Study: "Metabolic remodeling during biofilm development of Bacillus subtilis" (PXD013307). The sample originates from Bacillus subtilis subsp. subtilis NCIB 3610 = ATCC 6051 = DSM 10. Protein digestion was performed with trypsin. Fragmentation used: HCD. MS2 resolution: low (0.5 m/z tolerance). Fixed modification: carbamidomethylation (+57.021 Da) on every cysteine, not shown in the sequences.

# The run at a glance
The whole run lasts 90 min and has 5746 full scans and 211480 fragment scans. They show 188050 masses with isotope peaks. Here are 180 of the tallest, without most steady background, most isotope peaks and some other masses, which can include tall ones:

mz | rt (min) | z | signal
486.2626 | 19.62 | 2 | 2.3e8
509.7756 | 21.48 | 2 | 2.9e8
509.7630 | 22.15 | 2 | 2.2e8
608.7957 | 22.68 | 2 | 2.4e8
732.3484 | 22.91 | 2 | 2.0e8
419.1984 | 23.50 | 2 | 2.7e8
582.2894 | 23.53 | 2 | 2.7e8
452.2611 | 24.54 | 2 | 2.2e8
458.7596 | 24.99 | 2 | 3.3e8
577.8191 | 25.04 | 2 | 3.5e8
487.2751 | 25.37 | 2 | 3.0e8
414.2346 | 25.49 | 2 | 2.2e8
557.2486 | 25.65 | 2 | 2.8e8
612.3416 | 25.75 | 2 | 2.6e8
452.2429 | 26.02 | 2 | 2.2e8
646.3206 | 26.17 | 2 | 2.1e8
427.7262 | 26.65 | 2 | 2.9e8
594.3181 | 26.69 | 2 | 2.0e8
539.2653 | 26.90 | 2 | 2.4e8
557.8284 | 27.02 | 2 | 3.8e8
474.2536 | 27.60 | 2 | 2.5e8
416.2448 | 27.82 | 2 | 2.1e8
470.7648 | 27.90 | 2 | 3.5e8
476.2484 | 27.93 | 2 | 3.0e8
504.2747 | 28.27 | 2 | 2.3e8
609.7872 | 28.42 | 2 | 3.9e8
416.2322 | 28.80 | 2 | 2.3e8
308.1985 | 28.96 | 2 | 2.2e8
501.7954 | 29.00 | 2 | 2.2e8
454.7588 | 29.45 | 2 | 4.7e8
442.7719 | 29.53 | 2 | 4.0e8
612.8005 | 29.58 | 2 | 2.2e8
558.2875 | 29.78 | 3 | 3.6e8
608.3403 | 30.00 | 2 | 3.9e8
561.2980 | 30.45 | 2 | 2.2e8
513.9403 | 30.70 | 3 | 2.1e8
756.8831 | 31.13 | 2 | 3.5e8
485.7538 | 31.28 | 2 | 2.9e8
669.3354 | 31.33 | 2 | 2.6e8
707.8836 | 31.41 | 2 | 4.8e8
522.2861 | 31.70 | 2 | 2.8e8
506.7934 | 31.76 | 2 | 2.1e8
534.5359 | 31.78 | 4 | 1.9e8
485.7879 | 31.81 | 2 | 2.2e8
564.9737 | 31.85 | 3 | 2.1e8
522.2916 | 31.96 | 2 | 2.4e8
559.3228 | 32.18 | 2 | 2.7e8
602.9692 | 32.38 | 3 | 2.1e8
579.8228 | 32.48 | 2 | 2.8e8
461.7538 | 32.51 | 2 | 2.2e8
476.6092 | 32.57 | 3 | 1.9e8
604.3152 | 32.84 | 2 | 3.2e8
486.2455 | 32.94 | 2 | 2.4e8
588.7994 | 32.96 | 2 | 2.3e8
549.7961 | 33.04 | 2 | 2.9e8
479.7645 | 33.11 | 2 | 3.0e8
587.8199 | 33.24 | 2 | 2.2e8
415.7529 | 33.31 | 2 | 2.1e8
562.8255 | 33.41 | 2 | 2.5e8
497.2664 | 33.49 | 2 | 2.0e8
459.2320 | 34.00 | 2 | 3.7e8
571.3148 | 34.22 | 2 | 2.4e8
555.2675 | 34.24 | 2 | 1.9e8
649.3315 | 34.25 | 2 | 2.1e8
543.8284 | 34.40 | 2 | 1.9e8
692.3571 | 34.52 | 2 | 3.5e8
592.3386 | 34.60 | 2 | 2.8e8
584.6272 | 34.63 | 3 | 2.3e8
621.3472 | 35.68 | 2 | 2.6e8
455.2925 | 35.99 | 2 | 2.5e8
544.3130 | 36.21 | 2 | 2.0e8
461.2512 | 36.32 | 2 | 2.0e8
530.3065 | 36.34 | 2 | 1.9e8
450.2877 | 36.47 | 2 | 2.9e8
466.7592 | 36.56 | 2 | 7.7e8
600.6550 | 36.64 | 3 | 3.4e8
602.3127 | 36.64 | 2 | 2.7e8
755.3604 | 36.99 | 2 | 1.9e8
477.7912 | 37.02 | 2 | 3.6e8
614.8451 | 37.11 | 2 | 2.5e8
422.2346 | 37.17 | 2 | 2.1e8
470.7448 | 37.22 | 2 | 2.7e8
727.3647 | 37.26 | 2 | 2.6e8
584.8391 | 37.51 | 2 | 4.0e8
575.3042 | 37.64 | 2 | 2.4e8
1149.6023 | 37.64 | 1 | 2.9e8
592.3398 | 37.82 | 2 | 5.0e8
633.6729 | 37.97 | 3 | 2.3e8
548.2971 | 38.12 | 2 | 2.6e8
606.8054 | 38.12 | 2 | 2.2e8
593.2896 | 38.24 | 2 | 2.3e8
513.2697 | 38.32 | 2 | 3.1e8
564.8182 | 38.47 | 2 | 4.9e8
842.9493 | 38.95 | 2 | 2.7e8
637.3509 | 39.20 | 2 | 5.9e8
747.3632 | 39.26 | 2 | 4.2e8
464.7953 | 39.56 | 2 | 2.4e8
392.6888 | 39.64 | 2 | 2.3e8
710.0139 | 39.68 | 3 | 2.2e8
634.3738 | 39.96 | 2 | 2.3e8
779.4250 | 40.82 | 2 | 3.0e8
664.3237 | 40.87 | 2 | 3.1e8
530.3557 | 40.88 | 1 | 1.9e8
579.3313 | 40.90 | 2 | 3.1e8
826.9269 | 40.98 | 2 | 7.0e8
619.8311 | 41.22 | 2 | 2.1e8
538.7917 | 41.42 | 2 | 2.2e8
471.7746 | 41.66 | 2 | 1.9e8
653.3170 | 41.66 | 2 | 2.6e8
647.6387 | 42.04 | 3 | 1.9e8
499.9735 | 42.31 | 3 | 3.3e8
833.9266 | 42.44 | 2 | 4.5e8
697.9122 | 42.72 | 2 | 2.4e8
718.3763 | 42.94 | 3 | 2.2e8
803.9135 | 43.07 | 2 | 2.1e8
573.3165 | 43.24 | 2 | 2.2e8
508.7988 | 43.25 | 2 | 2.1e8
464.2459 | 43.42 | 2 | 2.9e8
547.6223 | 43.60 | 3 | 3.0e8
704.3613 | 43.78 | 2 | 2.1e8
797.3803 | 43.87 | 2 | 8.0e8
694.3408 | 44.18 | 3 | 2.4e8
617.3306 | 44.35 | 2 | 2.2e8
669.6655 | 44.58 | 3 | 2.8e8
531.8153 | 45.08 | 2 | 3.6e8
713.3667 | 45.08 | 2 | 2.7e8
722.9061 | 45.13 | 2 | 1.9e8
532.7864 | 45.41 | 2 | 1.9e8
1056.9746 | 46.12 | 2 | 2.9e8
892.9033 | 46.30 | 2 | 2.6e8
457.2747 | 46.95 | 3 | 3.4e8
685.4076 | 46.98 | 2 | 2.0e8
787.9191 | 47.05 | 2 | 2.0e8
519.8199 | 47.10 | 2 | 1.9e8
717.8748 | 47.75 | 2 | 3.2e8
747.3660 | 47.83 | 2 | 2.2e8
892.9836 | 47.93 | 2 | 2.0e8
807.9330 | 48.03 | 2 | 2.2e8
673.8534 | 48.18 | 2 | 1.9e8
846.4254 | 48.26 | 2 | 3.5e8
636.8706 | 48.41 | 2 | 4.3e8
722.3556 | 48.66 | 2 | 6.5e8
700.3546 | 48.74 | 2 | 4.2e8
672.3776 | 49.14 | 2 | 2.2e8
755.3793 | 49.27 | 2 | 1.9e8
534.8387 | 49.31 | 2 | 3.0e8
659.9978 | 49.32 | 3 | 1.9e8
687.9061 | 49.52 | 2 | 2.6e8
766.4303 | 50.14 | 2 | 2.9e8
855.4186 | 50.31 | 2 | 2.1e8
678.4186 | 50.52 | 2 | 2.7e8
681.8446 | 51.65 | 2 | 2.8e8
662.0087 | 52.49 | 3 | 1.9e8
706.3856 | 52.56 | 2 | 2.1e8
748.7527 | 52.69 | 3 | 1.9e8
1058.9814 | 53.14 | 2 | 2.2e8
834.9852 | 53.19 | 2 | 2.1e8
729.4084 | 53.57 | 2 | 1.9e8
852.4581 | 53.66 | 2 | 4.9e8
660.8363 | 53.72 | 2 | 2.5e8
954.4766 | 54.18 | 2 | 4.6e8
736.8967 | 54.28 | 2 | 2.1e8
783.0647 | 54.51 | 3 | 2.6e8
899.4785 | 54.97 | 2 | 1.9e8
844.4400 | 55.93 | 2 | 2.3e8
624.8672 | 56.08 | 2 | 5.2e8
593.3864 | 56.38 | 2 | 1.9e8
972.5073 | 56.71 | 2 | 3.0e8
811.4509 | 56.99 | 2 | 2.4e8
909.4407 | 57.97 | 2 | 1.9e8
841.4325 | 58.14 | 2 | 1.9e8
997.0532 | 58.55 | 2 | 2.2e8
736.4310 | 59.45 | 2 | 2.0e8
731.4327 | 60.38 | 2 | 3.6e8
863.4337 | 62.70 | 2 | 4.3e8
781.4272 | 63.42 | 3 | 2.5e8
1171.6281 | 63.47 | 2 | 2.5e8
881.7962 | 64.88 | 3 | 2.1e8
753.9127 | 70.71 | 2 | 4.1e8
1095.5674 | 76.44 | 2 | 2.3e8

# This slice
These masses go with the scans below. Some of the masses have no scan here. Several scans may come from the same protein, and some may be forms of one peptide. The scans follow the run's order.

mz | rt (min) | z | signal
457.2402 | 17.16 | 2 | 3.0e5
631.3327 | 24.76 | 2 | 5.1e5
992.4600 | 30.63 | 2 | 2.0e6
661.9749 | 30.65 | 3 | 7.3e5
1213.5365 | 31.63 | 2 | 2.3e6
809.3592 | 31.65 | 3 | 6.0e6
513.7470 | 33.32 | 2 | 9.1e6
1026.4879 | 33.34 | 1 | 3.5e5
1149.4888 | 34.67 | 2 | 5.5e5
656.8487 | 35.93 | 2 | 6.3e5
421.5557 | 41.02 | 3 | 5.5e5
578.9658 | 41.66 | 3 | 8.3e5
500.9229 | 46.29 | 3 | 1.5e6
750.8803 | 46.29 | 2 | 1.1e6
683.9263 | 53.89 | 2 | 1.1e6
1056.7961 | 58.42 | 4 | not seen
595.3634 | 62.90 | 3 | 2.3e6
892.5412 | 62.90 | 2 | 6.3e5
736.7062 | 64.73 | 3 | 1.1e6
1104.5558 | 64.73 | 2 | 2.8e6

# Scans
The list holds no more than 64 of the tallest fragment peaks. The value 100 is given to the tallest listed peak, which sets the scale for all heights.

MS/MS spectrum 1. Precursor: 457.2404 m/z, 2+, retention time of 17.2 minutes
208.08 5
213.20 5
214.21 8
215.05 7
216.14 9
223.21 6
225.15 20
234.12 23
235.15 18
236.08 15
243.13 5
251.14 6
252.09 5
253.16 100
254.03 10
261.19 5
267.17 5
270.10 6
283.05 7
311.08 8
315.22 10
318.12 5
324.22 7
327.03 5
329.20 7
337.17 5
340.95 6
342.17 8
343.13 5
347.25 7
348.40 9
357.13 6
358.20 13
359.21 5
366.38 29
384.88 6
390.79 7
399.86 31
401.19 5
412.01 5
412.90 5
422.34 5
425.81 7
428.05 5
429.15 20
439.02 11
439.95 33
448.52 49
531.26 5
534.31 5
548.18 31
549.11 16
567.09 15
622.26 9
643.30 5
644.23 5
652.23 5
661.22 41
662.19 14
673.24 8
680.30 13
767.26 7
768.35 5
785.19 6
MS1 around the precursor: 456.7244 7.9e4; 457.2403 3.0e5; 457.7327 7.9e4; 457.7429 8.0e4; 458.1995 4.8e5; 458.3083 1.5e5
Ions assigned: 234.12 y2 +SK, 347.25 y3 +L, 548.18 y5 +SN, 661.22 y6 +I, 399.86 y7^2 +H, 253.16 b2 +DH, 366.38 b3 +I, 567.09 b5 +SN, 680.30 b6 +L, 767.26 b7 +S, 216.14 y2-H2O, 329.20 y3-H2O, 531.26 y5-NH3, 643.30 y6-H2O, 225.15 a2, 448.52 p-H2O^2, 662.19 y6 isotope
Top candidate: DHISNLSK (0.99)
Protein: Uncharacterized HTH-type transcriptional regulator YraN (yraN, O07906)

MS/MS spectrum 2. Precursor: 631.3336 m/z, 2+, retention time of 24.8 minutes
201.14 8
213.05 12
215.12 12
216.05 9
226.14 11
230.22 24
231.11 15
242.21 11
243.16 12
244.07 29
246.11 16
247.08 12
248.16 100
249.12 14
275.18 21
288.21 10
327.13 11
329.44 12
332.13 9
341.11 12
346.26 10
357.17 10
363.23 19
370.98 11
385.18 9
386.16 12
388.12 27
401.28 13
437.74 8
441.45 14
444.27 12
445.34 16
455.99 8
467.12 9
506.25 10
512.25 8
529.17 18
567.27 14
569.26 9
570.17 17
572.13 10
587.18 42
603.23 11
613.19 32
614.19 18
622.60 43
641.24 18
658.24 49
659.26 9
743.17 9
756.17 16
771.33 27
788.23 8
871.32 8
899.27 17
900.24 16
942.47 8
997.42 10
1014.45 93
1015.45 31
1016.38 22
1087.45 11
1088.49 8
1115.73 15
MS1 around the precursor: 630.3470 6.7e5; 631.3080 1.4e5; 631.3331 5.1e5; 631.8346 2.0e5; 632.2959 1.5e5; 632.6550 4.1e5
Ions assigned: 248.16 y2 +TK, 363.23 y3 +D, 288.21 b2 +RM, 401.28 b3 +L, 529.17 b4 +Q, 658.24 b5 +E, 771.33 b6 +L, 899.27 b7 +Q, 1014.45 b8 +D, 512.25 b4-NH3, 641.24 b5-NH3, 997.42 b8-NH3, 1087.45 y9-H2O or a9, 622.60 p-H2O^2, 659.26 b5 isotope, 1015.45 b8 isotope
Top candidate: RMLQELQDTK (0.99)
Protein: Uncharacterized HTH-type transcriptional regulator YraN (yraN, O07906)

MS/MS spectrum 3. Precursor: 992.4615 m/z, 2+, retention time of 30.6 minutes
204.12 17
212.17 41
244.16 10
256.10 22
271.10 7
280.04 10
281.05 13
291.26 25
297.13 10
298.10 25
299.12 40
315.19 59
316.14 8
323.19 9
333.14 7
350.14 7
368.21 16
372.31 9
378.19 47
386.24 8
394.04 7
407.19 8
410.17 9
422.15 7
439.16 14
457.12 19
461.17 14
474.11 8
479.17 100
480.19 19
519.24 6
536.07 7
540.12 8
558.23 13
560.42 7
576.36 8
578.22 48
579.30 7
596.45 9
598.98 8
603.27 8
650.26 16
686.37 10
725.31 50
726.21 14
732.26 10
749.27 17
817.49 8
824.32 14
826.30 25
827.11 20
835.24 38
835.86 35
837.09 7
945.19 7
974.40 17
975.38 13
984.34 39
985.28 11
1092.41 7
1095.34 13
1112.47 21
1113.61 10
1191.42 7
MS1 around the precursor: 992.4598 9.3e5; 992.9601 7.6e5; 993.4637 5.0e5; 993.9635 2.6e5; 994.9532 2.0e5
Ions assigned: 204.12 y2 +GK, 291.26 y3 +S, 378.19 y4 +S, 479.17 y5 +T, 578.22 y6 +V, 725.31 y7 +F, 824.32 y8 +V, 984.34 y9 +C, 1112.47 y10 +Q, 686.37 y13^2 +SAT, 835.24 y16^2 +PNS, 315.19 b3 +NAE, 461.17 y5-H2O, 560.42 y6-H2O, 297.13 b3-H2O, 298.10 b3-NH3, 394.04 b4-H2O, 480.19 y5 isotope, 579.30 y6 isotope, 726.21 y7 isotope, 985.28 y9 isotope, 1113.61 y10 isotope
Top candidate: NAEPNSSATQCVFVTSSGK (0.99)
Protein: Uncharacterized protein YlaL (ylaL, O07636)

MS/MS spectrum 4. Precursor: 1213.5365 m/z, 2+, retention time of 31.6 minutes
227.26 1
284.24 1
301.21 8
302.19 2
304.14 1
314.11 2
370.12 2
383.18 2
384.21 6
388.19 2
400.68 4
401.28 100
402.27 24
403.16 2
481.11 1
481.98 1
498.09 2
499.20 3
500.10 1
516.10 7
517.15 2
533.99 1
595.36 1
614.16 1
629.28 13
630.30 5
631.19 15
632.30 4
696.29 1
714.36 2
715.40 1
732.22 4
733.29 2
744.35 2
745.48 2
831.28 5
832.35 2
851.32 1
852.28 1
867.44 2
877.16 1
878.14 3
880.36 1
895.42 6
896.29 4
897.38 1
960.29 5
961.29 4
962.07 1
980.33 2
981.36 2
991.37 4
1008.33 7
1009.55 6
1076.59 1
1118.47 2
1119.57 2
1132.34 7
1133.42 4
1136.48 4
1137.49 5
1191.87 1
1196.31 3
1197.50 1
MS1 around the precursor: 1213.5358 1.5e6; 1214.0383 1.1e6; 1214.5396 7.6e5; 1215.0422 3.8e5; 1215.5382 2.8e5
Ions assigned: 401.28 y3 +PER, 629.28 y5 +LD, 744.35 y6 +D, 831.28 y7 +S, 960.29 y8 +E, 1132.34 y10 +GD, 301.21 b3 +KGD, 631.19 b6 +SQD, 732.22 b7 +T, 895.42 b8 +Y, 1008.33 b9 +L, 1136.48 b10 +Q, 370.12 b4-H2O, 714.36 b7-H2O, 878.14 b8-NH3, 991.37 b9-NH3, 402.27 y3 isotope, 630.30 y5 isotope, 632.30 b6 isotope, 715.40 b7-H2O isotope, 733.29 b7 isotope, 832.35 y7 isotope, 896.29 b8 isotope, 961.29 y8 isotope, 1133.42 y10 isotope
Top candidate: KGDSQDTYLQSAGDESDLDPER (0.99)
Protein: Uncharacterized protein YlaL (ylaL, O07636)

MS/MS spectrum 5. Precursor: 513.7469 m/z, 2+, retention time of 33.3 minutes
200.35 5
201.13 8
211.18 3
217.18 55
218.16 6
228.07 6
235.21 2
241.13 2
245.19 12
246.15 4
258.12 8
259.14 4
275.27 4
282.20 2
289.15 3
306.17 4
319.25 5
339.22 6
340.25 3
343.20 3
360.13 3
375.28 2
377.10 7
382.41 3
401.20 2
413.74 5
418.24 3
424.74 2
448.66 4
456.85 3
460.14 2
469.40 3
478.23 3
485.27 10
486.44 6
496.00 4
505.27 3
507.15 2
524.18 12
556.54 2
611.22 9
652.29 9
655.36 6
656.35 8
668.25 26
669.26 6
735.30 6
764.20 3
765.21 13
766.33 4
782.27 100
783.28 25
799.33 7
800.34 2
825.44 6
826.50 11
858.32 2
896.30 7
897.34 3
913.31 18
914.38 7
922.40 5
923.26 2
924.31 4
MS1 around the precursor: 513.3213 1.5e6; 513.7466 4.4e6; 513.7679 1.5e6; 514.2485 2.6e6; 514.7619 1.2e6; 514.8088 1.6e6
Ions assigned: 377.10 y3 +AMR, 524.18 y4 +F, 611.22 y5 +S, 668.25 y6 +G, 782.27 y7 +N, 913.31 y8 +M, 245.19 b2 +LM, 289.15 y2-NH3, 360.13 y3-NH3, 507.15 y4-NH3, 764.20 y7-H2O, 765.21 y7-NH3, 896.30 y8-NH3, 485.27 b5-H2O, 217.18 a2, 669.26 y6 isotope, 766.33 y7-NH3 isotope, 783.28 y7 isotope, 897.34 y8-NH3 isotope, 914.38 y8 isotope
Top candidate: LMNGSFAMR (0.99)
Protein: Uncharacterized protein YlaL (ylaL, O07636)

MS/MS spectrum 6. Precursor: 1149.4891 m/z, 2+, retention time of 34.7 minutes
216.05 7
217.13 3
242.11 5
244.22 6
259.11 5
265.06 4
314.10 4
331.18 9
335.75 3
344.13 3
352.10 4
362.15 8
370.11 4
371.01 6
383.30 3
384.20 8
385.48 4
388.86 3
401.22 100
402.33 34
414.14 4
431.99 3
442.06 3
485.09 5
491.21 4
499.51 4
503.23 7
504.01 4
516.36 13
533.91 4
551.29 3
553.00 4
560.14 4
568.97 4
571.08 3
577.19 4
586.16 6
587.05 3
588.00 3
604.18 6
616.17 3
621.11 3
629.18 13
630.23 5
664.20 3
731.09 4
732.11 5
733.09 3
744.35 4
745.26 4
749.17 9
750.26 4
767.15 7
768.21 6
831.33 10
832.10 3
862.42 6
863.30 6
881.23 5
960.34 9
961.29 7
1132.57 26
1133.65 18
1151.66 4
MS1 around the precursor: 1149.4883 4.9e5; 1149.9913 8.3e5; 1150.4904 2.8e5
Relative to scan 4, this peptide measures about 128.09 Da lighter. Shared peaks include scan 4's y3, y5, y6, y7, y8 and y10. Moved by the same mass: that scan's b6 to 503.23 (b5 here), b7 to 604.18 (b6 here), b8 to 767.15 (b7 here).
Ions assigned: 401.22 y3 +PER, 516.36 y4 +D, 629.18 y5 +L, 744.35 y6 +D, 831.33 y7 +S, 960.34 y8 +E, 1132.57 y10 +GD, 503.23 b5, 604.18 b6 +T, 767.15 b7 +Y, 384.20 y3-NH3, 242.11 b3-H2O, 370.11 b4-H2O, 371.01 b4-NH3, 485.09 b5-H2O, 586.16 b6-H2O, 749.17 b7-H2O, 862.42 b8-H2O, 402.33 y3 isotope, 630.23 y5 isotope, 961.29 y8 isotope, 1133.65 y10 isotope
Top candidate: GDSQDTYLQSAGDESDLDPER (0.99)
Protein: Uncharacterized protein YlaL (ylaL, O07636)

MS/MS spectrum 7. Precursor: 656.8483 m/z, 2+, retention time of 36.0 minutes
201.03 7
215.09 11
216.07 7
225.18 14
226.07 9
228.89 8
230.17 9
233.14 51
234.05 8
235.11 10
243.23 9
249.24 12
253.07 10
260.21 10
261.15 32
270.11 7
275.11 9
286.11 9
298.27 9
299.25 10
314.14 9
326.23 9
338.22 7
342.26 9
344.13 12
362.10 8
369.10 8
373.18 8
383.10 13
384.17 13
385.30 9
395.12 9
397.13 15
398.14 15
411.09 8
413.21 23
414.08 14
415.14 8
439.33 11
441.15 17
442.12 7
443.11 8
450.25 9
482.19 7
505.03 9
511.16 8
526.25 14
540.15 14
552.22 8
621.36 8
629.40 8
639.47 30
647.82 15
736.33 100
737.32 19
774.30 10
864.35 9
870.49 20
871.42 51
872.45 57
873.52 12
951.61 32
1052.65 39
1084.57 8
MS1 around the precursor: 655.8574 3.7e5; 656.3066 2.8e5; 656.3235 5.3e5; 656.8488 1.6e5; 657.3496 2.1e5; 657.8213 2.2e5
Ions assigned: 338.22 y2 +YR, 439.33 y3 +T, 552.22 y4 +I, 639.47 y5 +S, 736.33 y6 +P, 951.61 y8 +SQ, 1052.65 y9 +T, 261.15 b2 +LF, 621.36 y5-H2O, 243.23 b2-H2O, 233.14 a2, 647.82 p-H2O^2, 737.32 y6 isotope
Top candidate: LFTSQPSITYR (0.99)
Protein: Uncharacterized HTH-type transcriptional regulator YraN (yraN, O07906)

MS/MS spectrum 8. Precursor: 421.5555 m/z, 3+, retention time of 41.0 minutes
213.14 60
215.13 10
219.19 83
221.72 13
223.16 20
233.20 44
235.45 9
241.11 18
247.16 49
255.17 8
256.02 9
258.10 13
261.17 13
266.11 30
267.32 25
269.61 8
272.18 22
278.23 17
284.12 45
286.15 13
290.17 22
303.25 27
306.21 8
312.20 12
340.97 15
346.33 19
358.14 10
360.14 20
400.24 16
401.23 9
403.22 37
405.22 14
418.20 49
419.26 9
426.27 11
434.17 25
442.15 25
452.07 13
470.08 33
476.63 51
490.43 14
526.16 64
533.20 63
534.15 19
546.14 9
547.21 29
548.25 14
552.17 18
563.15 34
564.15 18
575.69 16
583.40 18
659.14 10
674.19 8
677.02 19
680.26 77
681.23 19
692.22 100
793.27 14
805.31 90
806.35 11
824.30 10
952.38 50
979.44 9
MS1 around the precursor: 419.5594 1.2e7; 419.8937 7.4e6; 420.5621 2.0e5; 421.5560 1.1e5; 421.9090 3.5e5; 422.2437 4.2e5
Ions assigned: 303.25 y2 +RK, 418.20 y3 +D, 533.20 y4 +D, 680.26 y5 +F, 340.97 y5^2, 793.27 y6 +I, 979.44 y7 +W, 490.43 y7^2, 284.12 b3 +PSV, 470.08 b4 +W, 286.15 y2-NH3, 266.11 b3-H2O, 256.02 a3, 442.15 a4, 583.40 y9^2 or b5, 419.26 y3 isotope, 534.15 y4 isotope, 681.23 y5 isotope
Top candidate: PSVWIFDDRK (0.99)
Protein: Uncharacterized protein YlaL (ylaL, O07636)

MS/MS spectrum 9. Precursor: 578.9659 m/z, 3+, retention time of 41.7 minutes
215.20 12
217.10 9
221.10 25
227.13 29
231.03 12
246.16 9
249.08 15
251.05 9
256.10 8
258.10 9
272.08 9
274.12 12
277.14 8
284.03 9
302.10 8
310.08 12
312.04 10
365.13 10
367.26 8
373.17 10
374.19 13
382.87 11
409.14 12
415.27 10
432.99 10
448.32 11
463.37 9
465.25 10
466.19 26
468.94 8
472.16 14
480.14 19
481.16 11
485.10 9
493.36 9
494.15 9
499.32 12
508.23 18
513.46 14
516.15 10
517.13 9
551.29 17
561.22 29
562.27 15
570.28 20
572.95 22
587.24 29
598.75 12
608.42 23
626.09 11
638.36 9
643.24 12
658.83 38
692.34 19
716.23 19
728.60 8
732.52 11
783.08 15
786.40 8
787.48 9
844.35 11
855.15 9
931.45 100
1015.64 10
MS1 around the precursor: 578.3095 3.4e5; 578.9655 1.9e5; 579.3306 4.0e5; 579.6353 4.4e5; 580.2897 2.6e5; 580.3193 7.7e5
Ions assigned: 246.16 y2 +AR, 409.14 y3 +Y, 480.14 y4 +A, 692.34 y6 +LV, 1015.64 y9 +GEH, 508.23 y9^2, 608.42 y11^2 +AE, 658.83 y12^2 +T, 732.52 y13^2 +F, 783.08 y14^2 +T, 272.08 b3 +GIT, 561.22 y5-H2O
Top candidate: GITFTAEGEHLVAYAR (0.99)
Protein: Uncharacterized HTH-type transcriptional regulator YraN (yraN, O07906)

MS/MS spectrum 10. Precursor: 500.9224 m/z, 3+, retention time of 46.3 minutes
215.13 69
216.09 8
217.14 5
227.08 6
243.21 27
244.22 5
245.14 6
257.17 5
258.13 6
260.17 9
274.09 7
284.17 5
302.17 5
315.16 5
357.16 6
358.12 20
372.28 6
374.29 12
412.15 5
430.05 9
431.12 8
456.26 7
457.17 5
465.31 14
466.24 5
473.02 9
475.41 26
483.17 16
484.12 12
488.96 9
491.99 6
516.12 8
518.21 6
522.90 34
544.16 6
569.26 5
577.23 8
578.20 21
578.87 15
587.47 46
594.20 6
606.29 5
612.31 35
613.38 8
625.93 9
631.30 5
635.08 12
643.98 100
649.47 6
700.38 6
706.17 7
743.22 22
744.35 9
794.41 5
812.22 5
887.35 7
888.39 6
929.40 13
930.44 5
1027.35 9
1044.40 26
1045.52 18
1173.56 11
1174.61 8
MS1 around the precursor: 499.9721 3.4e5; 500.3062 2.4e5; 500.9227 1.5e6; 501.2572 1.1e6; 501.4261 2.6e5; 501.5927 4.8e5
Ions assigned: 260.17 y2 +LK, 374.29 y3 +N, 475.41 y4 +T, 612.31 y5 +H, 743.22 y6 +M, 372.28 y6^2, 929.40 y7 +W, 465.31 y7^2, 1044.40 y8 +D, 522.90 y8^2, 1173.56 y9 +E, 587.47 y9^2, 643.98 y10^2 +I, 700.38 y11^2 +I, 215.13 b2 +TI, 243.21 y2-NH3, 357.16 y3-NH3, 1027.35 y8-NH3, 578.20 y9-H2O^2, 613.38 y5 isotope, 744.35 y6 isotope, 930.44 y7 isotope, 1045.52 y8 isotope, 1174.61 y9 isotope
Top candidate: TIIEDWMHTNLK (0.99)
Protein: Uncharacterized HTH-type transcriptional regulator YraN (yraN, O07906)

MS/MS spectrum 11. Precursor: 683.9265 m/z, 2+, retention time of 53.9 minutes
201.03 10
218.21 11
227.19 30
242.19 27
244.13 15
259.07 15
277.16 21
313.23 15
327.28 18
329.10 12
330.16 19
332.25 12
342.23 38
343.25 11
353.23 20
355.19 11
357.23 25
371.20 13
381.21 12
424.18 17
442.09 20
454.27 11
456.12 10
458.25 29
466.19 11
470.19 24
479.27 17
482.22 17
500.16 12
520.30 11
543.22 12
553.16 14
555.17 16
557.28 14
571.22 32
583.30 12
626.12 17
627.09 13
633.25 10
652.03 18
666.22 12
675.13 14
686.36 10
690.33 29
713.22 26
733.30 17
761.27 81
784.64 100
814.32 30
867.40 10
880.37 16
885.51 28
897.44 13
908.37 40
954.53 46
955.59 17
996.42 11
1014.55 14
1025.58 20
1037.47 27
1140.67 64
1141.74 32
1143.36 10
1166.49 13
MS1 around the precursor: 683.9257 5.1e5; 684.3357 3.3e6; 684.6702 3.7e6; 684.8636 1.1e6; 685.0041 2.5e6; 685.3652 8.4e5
Ions assigned: 458.25 y4, 557.28 y5 +V, 784.64 y7 +VQ, 897.44 y8 +I, 954.53 y9 +G, 1025.58 y10 +A, 1140.67 y11 +D, 571.22 y11^2, 227.19 b2 +LL, 342.23 b3 +D, 470.19 b5 +AG, 583.30 b6 +I, 675.13 p-H2O^2, 955.59 y9 isotope, 1141.74 y11 isotope
Top candidate: LLDAGIVQVGILR (0.99)
Protein: Uncharacterized HTH-type transcriptional regulator YraN (yraN, O07906)

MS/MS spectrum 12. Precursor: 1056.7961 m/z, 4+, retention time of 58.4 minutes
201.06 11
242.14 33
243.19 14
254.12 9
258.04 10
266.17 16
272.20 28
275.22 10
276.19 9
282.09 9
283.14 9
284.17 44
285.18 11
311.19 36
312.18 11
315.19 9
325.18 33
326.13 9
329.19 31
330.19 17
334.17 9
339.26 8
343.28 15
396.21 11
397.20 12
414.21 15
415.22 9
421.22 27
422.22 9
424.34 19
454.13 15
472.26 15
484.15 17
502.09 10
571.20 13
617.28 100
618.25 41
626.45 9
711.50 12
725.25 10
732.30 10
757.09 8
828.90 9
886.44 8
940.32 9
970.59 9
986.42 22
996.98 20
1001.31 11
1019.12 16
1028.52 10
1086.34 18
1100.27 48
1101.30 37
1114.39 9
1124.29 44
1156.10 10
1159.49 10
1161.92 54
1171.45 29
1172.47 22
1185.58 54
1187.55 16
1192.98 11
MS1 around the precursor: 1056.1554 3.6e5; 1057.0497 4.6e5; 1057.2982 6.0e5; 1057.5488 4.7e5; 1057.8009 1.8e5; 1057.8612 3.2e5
Ions assigned: 284.17 y2 +HK, 421.22 y3 +H, 617.28 y5 +PV, 732.30 y6 +D, 1171.45 y9 +YFE, 711.50 y11^2 +HI, 1100.27 y19^2, 242.14 b3 +AAV, 329.19 b4 +S, 970.59 b10, 266.17 y2-H2O, 311.19 b4-H2O, 422.22 y3 isotope, 618.25 y5 isotope, 1172.47 y9 isotope
Top candidate: AAVSLETALNSIVHFSEAGKPIQEGGPVHIYFEDPVHHK (0.90)
Protein: Uncharacterized protein YlaL (ylaL, O07636)

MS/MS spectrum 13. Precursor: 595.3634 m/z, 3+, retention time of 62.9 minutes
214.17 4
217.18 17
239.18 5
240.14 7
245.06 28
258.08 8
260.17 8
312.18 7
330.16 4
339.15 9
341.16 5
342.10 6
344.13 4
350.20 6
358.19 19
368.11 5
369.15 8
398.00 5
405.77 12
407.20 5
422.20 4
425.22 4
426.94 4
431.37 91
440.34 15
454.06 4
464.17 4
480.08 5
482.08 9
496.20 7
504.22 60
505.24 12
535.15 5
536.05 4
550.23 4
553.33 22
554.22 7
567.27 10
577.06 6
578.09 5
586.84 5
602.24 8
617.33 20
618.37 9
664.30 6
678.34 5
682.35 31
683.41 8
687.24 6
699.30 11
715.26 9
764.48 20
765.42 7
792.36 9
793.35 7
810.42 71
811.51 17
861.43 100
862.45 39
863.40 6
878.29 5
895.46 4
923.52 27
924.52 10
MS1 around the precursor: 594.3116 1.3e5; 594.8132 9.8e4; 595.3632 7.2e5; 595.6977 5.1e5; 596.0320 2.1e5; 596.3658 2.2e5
Ions assigned: 260.17 y2 +IK, 407.20 y3 +F, 504.22 y4 +P, 617.33 y5 +L, 764.48 y6 +F, 861.43 y7 +P, 431.37 y7^2, 339.15 b3 +KPI, 440.34 b4 +T, 553.33 b5 +I, 682.35 b6 +E, 810.42 b7 +Q, 405.77 b7^2, 923.52 b8 +L, 505.24 y4 isotope, 554.22 b5 isotope, 618.37 y5 isotope, 683.41 b6 isotope, 765.42 y6 isotope, 811.51 b7 isotope, 862.45 y7 isotope, 924.52 b8 isotope
Top candidate: KPITIEQLPFLPFIK (0.99)
Protein: Uncharacterized HTH-type transcriptional regulator YraN (yraN, O07906)

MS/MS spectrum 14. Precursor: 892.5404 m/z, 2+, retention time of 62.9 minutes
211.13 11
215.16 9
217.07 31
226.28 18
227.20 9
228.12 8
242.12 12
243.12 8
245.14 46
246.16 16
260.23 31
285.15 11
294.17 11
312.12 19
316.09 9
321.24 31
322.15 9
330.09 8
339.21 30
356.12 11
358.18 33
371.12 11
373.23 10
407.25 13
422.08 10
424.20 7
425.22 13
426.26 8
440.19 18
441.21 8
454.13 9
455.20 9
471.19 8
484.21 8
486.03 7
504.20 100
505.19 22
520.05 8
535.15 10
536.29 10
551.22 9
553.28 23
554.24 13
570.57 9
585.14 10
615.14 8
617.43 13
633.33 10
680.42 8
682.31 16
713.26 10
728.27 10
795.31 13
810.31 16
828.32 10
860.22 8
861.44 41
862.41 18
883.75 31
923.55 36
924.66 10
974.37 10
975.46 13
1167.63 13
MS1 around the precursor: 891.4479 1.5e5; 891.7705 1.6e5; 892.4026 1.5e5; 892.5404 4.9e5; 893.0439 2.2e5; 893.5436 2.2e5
The same neutral mass as scan 13, in a different charge state and at about the same time. Shared peaks include that scan's b6, b7, b8, y2, y3, y4, y5 and y7.
Ions assigned: 260.23 y2 +IK, 407.25 y3 +F, 504.20 y4 +P, 617.43 y5 +L, 861.44 y7 +PF, 974.37 y8 +L, 226.28 b2 +KP, 339.21 b3 +I, 440.19 b4 +T, 553.28 b5 +I, 682.31 b6 +E, 810.31 b7 +Q, 923.55 b8 +L, 1167.63 b10 +PF, 242.12 y2-H2O, 321.24 b3-H2O, 883.75 p-H2O^2, 505.19 y4 isotope, 862.41 y7 isotope, 924.66 b8 isotope
Top candidate: KPITIEQLPFLPFIK (0.99)
Protein: Uncharacterized HTH-type transcriptional regulator YraN (yraN, O07906)

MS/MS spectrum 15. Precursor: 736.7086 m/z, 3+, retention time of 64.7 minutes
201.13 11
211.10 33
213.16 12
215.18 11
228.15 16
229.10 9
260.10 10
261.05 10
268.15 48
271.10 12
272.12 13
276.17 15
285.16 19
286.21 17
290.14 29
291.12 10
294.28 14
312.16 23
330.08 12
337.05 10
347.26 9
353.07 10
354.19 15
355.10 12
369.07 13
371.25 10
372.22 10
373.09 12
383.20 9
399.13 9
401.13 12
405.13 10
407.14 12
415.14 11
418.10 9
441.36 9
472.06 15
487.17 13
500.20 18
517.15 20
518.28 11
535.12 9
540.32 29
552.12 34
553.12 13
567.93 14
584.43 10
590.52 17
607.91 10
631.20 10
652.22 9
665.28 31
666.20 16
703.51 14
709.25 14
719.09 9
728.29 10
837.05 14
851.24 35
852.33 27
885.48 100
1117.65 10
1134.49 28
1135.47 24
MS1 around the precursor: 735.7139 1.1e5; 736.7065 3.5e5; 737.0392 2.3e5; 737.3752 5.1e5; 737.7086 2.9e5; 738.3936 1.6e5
Ions assigned: 290.14 y2 +DR, 405.13 y3 +D, 552.12 y4 +F, 665.28 y5 +I, 851.24 y6 +W, 1134.49 y9 +PSV, 567.93 y9^2, 271.10 b3 +GNV, 268.15 b5^2 +TY, 272.12 y2-H2O, 354.19 b4-H2O, 517.15 b5-H2O, 728.29 b7-NH3, 535.12 b5 or y4-NH3, 553.12 y4 isotope, 666.20 y5 isotope, 1135.47 y9 isotope
Top candidate: GNVTYPITIDPSVWIFDDR (0.99)
Protein: Uncharacterized protein YlaL (ylaL, O07636)

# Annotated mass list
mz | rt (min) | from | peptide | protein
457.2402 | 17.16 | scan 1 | DHISNLSK | yraN
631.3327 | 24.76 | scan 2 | RMLQELQDTK | yraN
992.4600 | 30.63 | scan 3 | NAEPNSSATQCVFVTSSGK | ylaL
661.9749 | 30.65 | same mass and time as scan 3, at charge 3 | NAEPNSSATQCVFVTSSGK | ylaL
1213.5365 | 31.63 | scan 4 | KGDSQDTYLQSAGDESDLDPER | ylaL
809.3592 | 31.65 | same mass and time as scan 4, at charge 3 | KGDSQDTYLQSAGDESDLDPER | ylaL
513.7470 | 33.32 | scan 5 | LMNGSFAMR | ylaL
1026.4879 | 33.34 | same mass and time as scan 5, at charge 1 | LMNGSFAMR | ylaL
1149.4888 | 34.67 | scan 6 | GDSQDTYLQSAGDESDLDPER | ylaL
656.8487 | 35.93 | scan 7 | LFTSQPSITYR | yraN
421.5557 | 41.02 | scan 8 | PSVWIFDDRK | ylaL
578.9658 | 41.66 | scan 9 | GITFTAEGEHLVAYAR | yraN
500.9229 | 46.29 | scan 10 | TIIEDWMHTNLK | yraN
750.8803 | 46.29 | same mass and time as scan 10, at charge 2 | TIIEDWMHTNLK | yraN
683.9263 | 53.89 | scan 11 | LLDAGIVQVGILR | yraN
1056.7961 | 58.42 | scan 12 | AAVSLETALNSIVHFSEAGKPIQEGGPVHIYFEDPVHHK | ylaL
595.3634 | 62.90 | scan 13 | KPITIEQLPFLPFIK | yraN
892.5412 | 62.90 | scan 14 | KPITIEQLPFLPFIK | yraN
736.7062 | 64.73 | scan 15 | GNVTYPITIDPSVWIFDDR | ylaL
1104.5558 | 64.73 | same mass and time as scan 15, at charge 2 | GNVTYPITIDPSVWIFDDR | ylaL

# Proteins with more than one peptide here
- Scans 1, 2, 7, 9, 10, 11, 13 and 14: 7 peptides of Uncharacterized HTH-type transcriptional regulator YraN (yraN, O07906). These scans cover residues 25-35, 54-87, 135-147, 170-184 and 193-204 of its 289 residues.
- Scans 3, 4, 5, 6, 8, 12 and 15: 7 peptides of Uncharacterized protein YlaL (ylaL, O07636). These scans cover residues 8-27, 33-54, 77-85 and 92-149 of its 161 residues.